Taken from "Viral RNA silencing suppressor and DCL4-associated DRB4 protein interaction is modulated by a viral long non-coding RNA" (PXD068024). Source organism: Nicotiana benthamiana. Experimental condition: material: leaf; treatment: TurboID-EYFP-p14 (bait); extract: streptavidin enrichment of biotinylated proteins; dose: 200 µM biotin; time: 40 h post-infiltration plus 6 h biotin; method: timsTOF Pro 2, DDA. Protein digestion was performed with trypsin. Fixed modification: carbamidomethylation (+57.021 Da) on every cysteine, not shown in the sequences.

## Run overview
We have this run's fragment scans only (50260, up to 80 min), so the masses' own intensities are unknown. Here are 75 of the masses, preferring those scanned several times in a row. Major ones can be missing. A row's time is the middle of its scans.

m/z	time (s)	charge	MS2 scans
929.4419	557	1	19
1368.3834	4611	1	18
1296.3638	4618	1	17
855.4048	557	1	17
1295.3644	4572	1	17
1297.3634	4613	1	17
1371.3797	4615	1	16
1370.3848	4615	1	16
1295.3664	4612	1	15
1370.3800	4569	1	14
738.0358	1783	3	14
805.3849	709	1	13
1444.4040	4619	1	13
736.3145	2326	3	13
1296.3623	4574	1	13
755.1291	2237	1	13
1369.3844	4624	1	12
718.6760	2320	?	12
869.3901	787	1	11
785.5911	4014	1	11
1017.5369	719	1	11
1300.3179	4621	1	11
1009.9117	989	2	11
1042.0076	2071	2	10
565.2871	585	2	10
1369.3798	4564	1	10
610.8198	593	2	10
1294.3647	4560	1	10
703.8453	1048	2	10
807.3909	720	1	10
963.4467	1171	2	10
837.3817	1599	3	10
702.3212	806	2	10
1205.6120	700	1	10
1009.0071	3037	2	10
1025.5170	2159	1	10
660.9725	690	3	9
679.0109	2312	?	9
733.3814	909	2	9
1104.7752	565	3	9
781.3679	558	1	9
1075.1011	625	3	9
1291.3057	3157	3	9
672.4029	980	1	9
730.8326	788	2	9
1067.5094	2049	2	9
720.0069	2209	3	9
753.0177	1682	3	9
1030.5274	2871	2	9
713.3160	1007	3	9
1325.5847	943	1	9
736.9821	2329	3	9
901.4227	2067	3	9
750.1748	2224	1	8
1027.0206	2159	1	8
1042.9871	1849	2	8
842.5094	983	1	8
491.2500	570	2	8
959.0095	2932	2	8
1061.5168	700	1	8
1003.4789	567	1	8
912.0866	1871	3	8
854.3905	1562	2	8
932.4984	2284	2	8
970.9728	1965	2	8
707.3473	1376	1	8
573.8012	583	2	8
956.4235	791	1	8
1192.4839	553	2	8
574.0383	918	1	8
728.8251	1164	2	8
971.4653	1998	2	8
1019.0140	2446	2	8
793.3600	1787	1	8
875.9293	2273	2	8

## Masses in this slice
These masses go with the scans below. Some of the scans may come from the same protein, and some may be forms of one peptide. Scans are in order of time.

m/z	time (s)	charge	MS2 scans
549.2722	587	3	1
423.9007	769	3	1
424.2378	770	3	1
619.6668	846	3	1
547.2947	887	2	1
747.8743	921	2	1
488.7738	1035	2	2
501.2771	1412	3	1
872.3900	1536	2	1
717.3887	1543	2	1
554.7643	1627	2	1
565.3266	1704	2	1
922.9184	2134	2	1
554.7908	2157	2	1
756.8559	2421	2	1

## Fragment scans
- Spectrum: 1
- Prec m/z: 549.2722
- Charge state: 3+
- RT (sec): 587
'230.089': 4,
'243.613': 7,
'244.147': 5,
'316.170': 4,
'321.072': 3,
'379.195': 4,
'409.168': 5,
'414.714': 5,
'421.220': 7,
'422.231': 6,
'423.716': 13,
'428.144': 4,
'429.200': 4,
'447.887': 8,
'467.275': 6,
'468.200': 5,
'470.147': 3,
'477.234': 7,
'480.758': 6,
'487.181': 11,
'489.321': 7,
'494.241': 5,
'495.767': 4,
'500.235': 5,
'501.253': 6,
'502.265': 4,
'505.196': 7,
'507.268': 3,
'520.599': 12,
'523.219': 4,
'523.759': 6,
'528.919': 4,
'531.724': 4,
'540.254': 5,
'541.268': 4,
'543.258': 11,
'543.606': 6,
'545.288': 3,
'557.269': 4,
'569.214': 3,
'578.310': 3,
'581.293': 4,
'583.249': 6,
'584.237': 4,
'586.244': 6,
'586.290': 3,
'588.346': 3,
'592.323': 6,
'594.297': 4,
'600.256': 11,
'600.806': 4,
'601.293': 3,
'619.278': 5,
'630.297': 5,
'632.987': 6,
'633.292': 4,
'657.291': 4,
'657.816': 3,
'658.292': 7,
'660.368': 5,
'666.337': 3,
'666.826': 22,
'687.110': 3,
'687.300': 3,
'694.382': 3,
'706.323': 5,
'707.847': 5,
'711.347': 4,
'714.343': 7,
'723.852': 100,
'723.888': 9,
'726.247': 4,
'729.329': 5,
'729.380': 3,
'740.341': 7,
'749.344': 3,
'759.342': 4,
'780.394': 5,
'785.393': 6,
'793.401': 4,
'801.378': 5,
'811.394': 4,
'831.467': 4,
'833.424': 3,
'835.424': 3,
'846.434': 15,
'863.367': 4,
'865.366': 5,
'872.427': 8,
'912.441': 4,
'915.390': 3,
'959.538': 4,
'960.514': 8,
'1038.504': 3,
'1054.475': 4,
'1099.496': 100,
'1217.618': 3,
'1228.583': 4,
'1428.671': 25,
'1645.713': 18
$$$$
Interpretation: SINNEELGEGDNKVK (55%)
Assigned peaks: 414.71: y8-H2O++, 423.72: y8++, 540.25: b5-H2O, 543.61: p-NH3+++, 600.81: y11-NH3++, 657.82: y12-NH3++, 660.37: y6, 666.34: y12++, 687.30: b6, 714.34: y13-H2O++, 846.43: y8, 959.54: y9, 1217.62: y11, 1428.67: y13-NH3

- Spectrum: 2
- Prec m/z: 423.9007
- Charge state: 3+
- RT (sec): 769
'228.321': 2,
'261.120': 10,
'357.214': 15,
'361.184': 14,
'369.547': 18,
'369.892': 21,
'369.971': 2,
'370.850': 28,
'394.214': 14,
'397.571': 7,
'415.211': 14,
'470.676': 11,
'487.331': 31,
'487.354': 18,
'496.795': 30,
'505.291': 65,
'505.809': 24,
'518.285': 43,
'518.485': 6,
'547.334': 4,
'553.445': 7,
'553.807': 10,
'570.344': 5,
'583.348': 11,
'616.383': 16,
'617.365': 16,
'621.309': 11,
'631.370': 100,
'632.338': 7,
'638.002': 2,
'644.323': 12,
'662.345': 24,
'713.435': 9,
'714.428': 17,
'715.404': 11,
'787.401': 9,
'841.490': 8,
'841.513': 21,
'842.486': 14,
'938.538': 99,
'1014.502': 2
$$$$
Interpretation: YPAPGAPELAKR (99%)
Assigned peaks: 261.12: b2, 357.21: y6++, 369.55: y11+++, 487.33: y4, 505.29: y10++, 616.38: y5, 713.44: y6, 841.49: y8, 938.54: y9

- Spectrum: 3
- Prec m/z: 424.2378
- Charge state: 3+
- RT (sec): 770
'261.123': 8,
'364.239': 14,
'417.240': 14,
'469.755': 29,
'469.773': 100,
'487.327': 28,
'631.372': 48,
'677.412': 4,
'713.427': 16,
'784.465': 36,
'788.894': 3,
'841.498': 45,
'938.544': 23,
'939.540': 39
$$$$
Interpretation: YPAPGAPELAKR isolated at M+1 (99%)
Assigned peaks: 261.12: b2, 469.77: y9++, 487.33: y4, 713.43: y6, 784.47: y7, 938.54: y9, 939.54: y9 isotope

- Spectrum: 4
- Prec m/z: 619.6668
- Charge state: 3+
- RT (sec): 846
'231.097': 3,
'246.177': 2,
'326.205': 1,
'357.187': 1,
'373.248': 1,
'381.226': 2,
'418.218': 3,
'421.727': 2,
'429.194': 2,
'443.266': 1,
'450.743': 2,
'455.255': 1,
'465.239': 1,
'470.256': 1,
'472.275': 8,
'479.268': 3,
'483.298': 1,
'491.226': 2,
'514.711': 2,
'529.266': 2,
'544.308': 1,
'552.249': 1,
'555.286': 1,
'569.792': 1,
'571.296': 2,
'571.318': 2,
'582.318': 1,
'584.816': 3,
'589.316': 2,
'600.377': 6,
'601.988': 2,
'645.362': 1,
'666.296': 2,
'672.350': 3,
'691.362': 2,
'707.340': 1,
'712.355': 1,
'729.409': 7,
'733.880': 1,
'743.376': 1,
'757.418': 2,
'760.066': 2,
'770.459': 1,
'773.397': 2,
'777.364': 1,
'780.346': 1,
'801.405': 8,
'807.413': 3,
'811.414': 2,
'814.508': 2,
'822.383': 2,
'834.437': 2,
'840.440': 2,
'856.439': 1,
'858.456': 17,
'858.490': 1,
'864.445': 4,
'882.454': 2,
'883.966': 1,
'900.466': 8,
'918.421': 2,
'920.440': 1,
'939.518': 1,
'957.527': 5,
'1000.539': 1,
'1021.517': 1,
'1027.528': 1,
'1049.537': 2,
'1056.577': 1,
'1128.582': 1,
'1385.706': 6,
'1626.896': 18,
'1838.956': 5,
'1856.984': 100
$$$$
Interpretation: TELKAEEVVEEKPEVK (99%)
Assigned peaks: 231.10: b2, 246.18: y2, 450.74: b8++, 455.26: b4-NH3, 470.26: y8-H2O++, 472.28: b4, 479.27: y8++, 584.82: y10-NH3++, 600.38: y5, 672.35: b6, 729.41: y6, 757.42: y13++, 801.41: b7, 840.44: y7-H2O, 858.46: y7, 882.45: b8-H2O, 900.47: b8, 939.52: y8-H2O, 957.53: y8, 1056.58: y9, 1128.58: b10, 1385.71: b12, 1626.90: y14, 1856.98: p

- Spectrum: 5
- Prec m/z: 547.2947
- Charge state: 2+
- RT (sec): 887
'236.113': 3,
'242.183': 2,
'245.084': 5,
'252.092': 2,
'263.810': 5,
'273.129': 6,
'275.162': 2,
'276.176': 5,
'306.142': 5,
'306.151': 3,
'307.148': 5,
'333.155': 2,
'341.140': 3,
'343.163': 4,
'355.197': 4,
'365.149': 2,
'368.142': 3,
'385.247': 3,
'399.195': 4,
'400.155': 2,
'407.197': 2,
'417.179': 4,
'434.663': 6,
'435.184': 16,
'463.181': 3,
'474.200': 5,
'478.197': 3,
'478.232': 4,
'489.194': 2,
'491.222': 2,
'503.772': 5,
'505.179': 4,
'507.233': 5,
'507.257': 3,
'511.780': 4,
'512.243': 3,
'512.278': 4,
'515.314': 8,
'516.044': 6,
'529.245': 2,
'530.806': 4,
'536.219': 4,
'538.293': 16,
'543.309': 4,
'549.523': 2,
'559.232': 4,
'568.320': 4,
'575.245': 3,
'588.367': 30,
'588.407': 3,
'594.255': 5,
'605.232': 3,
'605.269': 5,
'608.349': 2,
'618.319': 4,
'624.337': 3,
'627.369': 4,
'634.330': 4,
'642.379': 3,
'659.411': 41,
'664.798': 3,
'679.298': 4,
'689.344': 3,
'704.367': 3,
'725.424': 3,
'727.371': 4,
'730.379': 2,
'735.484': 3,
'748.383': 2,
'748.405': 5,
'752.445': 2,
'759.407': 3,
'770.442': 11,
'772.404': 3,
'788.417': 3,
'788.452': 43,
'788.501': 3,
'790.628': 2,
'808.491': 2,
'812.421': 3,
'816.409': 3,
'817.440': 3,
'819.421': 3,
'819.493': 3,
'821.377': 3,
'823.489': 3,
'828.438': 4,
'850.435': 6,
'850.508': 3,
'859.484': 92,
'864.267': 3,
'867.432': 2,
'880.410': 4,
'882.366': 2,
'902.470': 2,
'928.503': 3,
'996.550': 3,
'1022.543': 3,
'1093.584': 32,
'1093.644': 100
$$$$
Interpretation: AYAEASIIQK (99%)
Assigned peaks: 306.14: b3, 417.18: b4-H2O, 435.18: b4, 511.78: y9++, 512.28: y9++ isotope, 538.29: p-H2O++, 575.25: b6-H2O, 588.37: y5, 642.38: y6-NH3, 659.41: y6, 770.44: y7-H2O, 788.45: y7, 819.42: b8, 859.48: y8, 1022.54: y9, 1093.58: p

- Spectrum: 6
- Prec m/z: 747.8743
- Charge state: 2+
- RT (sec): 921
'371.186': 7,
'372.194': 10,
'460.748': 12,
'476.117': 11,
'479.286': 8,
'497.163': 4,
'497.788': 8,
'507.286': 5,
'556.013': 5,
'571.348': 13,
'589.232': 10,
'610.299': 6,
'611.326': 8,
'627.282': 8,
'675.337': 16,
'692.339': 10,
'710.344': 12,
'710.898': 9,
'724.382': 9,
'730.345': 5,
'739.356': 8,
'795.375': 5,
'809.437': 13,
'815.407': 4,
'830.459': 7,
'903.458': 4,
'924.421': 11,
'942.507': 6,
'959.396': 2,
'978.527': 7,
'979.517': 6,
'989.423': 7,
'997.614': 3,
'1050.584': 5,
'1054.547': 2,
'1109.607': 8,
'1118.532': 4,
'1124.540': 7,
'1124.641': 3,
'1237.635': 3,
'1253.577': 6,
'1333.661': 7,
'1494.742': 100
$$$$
Interpretation: LKESIEDAEFASR (90%)
Assigned peaks: 571.35: b5, 627.28: y11++, 739.36: p-NH3++, 795.38: y7, 815.41: b7, 924.42: y8, 1124.54: y10, 1253.58: y11

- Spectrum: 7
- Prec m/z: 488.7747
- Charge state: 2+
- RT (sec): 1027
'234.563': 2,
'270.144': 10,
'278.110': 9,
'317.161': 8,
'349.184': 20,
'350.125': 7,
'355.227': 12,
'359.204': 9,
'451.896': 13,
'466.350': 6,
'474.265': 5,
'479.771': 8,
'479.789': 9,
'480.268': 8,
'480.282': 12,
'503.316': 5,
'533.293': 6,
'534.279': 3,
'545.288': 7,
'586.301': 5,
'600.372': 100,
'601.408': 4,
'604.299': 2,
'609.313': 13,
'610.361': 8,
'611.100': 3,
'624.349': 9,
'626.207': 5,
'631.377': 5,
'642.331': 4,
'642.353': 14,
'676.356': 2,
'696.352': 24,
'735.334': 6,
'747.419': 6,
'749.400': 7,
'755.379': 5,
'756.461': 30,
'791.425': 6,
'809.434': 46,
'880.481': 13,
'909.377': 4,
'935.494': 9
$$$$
Interpretation: GYGVPTAIAK (90%)
Assigned peaks: 270.14: int PTA, 278.11: b3, 479.77: p-H2O++, 480.27: p-NH3++, 503.32: y5, 600.37: y6, 756.46: y8

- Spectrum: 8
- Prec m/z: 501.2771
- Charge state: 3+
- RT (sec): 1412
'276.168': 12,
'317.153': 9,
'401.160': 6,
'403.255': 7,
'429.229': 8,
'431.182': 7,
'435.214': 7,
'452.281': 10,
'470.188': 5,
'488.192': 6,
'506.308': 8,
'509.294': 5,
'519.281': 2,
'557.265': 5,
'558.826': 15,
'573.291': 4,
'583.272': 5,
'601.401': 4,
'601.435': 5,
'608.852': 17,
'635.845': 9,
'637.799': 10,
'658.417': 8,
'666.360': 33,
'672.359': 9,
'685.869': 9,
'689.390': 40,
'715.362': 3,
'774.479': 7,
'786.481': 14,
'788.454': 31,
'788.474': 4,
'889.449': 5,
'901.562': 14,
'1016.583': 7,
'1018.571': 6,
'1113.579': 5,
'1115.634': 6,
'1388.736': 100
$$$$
Interpretation: IGDTVDIVGLKDTR (99%)
Assigned peaks: 276.17: y2, 519.28: y4, 583.27: b6-H2O, 608.85: y11++, 666.36: y12++, 672.36: y6-NH3, 685.87: y13-H2O++, 689.39: y6, 788.45: y7, 901.56: y8, 1016.58: y9, 1115.63: y10, 1388.74: y13

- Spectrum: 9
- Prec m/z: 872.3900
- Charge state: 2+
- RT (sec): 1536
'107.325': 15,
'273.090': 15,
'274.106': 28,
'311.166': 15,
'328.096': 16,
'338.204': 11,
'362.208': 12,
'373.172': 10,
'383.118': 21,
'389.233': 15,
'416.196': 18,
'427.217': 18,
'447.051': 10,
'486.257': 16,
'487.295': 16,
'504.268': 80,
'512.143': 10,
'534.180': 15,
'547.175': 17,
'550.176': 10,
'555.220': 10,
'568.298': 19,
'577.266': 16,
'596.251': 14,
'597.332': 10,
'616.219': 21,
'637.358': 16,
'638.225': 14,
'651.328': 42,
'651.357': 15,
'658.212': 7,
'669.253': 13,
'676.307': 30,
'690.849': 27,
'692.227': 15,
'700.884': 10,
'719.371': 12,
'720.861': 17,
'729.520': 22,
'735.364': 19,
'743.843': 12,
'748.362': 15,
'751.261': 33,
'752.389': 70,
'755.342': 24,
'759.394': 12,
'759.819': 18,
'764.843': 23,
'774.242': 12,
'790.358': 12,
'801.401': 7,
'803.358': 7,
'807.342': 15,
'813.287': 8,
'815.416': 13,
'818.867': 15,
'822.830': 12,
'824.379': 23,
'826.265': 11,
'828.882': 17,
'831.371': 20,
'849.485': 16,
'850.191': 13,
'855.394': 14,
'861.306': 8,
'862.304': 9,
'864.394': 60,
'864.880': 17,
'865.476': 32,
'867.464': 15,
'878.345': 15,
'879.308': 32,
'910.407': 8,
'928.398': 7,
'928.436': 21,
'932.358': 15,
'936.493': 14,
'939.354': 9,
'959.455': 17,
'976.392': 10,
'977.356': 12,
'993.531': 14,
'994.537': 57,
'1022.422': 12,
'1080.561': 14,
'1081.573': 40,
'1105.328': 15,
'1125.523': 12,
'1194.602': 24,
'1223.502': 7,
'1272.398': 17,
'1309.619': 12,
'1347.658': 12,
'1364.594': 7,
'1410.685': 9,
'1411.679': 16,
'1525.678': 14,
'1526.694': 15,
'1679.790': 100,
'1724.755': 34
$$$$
Interpretation: AM(ox)DTDNSGAITFDELK (99%)
Assigned peaks: 362.21: int ITF, 389.23: y3, 486.26: y4-H2O, 504.27: y4, 550.18: b5, 651.33: y5, 735.36: y6-NH3, 751.26: b7, 752.39: y6, 861.31: b9-H2O, 862.30: b9-NH3, 865.48: y7, 879.31: b9, 928.40: b10-CH4SO, 936.49: y8, 993.53: y9, 1080.56: y10, 1194.60: y11, 1223.50: b12-NH3, 1309.62: y12, 1410.69: y13, 1525.68: y14, 1526.69: y14 isotope

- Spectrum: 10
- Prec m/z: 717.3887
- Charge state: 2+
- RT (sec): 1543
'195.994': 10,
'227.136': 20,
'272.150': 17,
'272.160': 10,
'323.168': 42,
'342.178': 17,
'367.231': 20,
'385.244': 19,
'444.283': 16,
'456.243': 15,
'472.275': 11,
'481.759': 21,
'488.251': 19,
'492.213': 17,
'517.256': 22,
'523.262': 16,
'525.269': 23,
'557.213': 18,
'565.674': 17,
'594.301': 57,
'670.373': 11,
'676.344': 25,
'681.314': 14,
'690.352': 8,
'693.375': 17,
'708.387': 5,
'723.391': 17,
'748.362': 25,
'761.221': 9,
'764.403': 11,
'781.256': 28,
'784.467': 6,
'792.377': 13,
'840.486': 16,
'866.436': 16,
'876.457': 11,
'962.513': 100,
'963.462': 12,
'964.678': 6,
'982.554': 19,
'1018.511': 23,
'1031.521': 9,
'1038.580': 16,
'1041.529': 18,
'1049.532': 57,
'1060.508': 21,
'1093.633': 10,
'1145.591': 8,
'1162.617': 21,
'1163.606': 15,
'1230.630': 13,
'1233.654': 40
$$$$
Interpretation: SIALSPTAVAYANR (99%)
Assigned peaks: 272.16: b3, 367.23: b4-H2O, 385.24: b4, 444.28: a5, 472.28: b5, 481.76: y9++, 523.26: y4, 525.27: y10++, 594.30: y5, 670.37: b7, 676.34: y6-NH3, 693.38: y6, 708.39: p-H2O++, 723.39: b8-H2O, 764.40: y7, 840.49: b9, 962.51: y9, 1031.52: y10-H2O, 1049.53: y10, 1145.59: y11-NH3, 1162.62: y11, 1233.65: y12

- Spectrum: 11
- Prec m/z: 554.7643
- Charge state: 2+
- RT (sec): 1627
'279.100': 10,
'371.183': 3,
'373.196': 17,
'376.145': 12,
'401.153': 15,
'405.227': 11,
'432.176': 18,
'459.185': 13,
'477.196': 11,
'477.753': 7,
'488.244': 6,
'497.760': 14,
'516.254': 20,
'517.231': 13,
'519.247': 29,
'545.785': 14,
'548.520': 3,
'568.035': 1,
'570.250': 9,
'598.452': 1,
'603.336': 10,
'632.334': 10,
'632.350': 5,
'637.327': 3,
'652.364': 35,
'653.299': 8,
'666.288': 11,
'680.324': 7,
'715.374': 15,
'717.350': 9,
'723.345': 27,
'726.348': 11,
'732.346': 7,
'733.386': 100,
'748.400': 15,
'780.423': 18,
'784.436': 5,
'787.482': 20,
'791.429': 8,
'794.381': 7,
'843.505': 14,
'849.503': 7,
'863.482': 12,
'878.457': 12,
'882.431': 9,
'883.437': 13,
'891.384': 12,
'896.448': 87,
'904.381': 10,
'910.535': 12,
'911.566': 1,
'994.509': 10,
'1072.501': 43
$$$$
Interpretation: DPYTLDWAK (99%)
Assigned peaks: 376.15: b3, 459.19: b4-H2O, 477.20: b4, 488.24: y8-H2O++, 519.25: y4, 632.33: y5, 715.37: y6-H2O, 733.39: y6, 891.38: b7, 896.45: y7

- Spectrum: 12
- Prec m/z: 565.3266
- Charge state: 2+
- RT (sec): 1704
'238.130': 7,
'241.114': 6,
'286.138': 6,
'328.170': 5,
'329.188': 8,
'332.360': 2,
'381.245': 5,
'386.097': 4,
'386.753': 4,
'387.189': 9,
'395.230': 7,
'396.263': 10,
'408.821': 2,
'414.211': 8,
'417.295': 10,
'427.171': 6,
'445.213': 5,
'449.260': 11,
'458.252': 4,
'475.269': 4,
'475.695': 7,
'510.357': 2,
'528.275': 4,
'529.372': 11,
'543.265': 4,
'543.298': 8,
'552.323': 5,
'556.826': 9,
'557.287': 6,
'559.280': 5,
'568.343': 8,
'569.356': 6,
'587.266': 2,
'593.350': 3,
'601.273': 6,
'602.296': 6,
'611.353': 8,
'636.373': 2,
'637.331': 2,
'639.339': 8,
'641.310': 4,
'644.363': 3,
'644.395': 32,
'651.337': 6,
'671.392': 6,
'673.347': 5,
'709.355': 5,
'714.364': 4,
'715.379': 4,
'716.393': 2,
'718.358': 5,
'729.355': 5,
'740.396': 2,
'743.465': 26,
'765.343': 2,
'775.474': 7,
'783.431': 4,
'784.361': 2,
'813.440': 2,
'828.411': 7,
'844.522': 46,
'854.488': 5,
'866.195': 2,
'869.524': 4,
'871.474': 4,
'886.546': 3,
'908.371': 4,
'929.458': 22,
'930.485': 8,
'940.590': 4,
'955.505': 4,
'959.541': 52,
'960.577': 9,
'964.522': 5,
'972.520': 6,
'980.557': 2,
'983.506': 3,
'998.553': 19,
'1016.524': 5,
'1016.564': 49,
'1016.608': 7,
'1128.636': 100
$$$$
Interpretation: IGDTVDIVGLK (99%)
Assigned peaks: 286.14: b3, 387.19: b4, 529.37: y5, 601.27: b6, 644.40: y6, 714.36: b7, 743.47: y7, 813.44: b8, 844.52: y8, 959.54: y9, 998.55: y10-H2O, 1016.56: y10

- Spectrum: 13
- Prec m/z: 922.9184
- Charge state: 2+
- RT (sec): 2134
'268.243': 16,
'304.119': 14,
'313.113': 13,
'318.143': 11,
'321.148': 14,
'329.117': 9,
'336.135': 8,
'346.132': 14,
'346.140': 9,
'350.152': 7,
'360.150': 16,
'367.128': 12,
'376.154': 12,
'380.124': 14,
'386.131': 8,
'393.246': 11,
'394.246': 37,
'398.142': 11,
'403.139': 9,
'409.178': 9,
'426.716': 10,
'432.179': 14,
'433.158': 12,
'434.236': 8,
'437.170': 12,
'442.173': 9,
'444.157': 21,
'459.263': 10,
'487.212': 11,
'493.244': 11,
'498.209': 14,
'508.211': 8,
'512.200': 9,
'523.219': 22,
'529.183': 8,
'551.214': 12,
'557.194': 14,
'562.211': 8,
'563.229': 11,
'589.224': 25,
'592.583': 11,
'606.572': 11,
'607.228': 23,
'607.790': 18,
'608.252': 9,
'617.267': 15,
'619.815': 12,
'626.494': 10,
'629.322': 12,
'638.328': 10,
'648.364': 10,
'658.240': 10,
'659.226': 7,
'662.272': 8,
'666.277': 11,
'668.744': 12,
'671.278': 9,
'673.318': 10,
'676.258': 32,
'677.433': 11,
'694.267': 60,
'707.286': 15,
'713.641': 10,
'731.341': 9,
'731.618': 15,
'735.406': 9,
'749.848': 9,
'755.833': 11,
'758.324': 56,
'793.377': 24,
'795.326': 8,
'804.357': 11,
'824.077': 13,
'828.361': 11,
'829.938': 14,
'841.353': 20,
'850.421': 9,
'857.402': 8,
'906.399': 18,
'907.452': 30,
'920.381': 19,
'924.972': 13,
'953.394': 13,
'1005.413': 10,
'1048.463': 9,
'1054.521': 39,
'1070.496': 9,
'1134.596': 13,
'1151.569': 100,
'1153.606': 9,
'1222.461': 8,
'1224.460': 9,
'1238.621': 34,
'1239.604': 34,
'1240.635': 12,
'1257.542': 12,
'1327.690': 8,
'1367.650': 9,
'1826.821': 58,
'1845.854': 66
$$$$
Interpretation: GGFSEESPFGDENVFVK (99%)
Assigned peaks: 393.25: y3, 433.16: int SEES, 589.22: b6-H2O, 607.23: b6, 619.82: y11++, 666.28: a7, 676.26: b7-H2O, 694.27: b7, 735.41: y6, 850.42: y7, 857.40: y15-NH3++, 907.45: y8, 920.38: b9-H2O, 1054.52: y9, 1151.57: y10, 1238.62: y11, 1367.65: y12

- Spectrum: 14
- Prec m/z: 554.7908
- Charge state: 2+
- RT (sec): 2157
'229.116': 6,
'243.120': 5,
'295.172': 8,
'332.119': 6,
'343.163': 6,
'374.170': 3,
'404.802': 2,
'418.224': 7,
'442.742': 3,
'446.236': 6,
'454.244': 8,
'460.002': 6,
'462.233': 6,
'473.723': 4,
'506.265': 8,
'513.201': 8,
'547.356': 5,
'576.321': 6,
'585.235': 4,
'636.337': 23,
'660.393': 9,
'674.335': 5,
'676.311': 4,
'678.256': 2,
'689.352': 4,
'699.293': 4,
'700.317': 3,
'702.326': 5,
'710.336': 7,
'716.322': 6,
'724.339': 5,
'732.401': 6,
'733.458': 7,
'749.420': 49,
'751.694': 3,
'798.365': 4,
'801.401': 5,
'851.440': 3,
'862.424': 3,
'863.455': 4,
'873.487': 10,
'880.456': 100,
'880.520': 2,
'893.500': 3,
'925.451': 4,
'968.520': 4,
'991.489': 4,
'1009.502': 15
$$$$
Interpretation: VEMIDNLFK (99%)
Assigned peaks: 229.12: b2, 343.16: int IDN, 636.34: y5, 702.33: b6, 732.40: y6-NH3, 749.42: y6, 798.37: b7-NH3, 880.46: y7, 991.49: y8-H2O, 1009.50: y8

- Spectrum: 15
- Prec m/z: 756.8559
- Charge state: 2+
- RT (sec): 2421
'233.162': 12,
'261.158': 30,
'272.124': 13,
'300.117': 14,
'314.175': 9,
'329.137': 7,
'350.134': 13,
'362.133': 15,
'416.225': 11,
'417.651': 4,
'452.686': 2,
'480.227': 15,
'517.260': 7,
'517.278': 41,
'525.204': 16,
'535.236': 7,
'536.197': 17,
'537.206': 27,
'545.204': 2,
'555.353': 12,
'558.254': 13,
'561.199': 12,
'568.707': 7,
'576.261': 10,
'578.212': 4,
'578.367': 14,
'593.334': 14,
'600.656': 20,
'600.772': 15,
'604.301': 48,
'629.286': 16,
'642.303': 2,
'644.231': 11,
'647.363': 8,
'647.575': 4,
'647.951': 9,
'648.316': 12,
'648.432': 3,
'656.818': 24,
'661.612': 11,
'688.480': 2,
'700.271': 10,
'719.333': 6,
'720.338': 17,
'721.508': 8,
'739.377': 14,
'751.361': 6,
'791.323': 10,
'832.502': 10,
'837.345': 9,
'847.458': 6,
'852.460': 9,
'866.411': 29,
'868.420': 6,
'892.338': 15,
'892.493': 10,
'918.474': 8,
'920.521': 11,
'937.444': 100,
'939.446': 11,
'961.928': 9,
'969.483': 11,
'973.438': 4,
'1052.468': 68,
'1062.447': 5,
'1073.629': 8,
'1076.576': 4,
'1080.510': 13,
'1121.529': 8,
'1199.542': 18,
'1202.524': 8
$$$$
Interpretation: EAIFDAFDSPSWK (99%)
Assigned peaks: 272.12: int SPS, 300.12: int DSP, 314.18: b3, 350.13: int FDS, 517.28: y4, 558.25: b5-H2O, 576.26: b5, 604.30: y5, 629.29: b6-H2O, 656.82: y11++, 719.33: y6, 866.41: y7, 937.44: y8, 1052.47: y9, 1199.54: y10

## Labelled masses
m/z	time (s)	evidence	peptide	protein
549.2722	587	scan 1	SINNEELGEGDNKVK (uncertain)	Heterogeneous nuclear ribonucleoprotein R-like isoform X1 (A0A1U7X9H0), if the peptide is right
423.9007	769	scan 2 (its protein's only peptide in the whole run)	YPAPGAPELAKR	Extradiol ring-cleavage dioxygenase (A0A1U7VU09) (rests on one peptide)
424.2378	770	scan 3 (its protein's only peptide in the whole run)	YPAPGAPELAKR isolated at M+1	Extradiol ring-cleavage dioxygenase (A0A1U7VU09) (rests on one peptide)
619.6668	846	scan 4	TELKAEEVVEEKPEVK	Heterogeneous nuclear ribonucleoprotein R-like isoform X1 (A0A1U7X9H0)
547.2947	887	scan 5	AYAEASIIQK	Proteasome activator subunit 4 isoform X1 (A0A1U7VIF7)
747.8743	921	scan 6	LKESIEDAEFASR	RNA polymerase II-associated protein 3 isoform X1 (A0A1U7VQT4)
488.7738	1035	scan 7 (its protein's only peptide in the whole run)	GYGVPTAIAK	GPI inositol-deacylase (A0A1U7XQH8) (rests on one peptide)
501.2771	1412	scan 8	IGDTVDIVGLKDTR	TUFA
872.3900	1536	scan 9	AM(ox)DTDNSGAITFDELK	non-specific serine/threonine protein kinase (A0A1U7V597)
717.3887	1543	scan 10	SIALSPTAVAYANR	RNA polymerase II-associated protein 3 isoform X1 (A0A1U7VQT4)
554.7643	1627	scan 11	DPYTLDWAK	AGO4-2 (Q2LFC1)
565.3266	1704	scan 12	IGDTVDIVGLK	TUFA
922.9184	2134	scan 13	GGFSEESPFGDENVFVK	Chloroplastic group IIA intron splicing facilitator CRS1, chloroplastic isoform X1 (A0A1U7VMH8)
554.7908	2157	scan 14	VEMIDNLFK	AGO4-2 (Q2LFC1)
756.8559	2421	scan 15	EAIFDAFDSPSWK	Proteasome activator subunit 4 isoform X1 (A0A1U7VIF7)

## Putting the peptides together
- Scans 5 and 15: 2 peptides of Proteasome activator subunit 4 isoform X1 (LOC104214177, A0A1U7VIF7, Nicotiana sylvestris). These scans cover residues 696-708 and 1706-1715 of its 1815 residues.
- Scans 6 and 10: 2 peptides of RNA polymerase II-associated protein 3 isoform X1 (LOC104218495, A0A1U7VQT4, Nicotiana sylvestris). These scans cover residues 153-166 and 210-222 of its 484 residues.
- Scans 8 and 12: 2 peptides of Elongation factor TuA, chloroplastic (TUFA, Q40450, Nicotiana sylvestris). These scans cover residues 318-331 of its 478 residues.
- Scans 11 and 14: 2 peptides of AGO4-2 (Q2LFC1, Nicotiana benthamiana). These scans cover residues 291-299 and 680-688 of its 905 residues.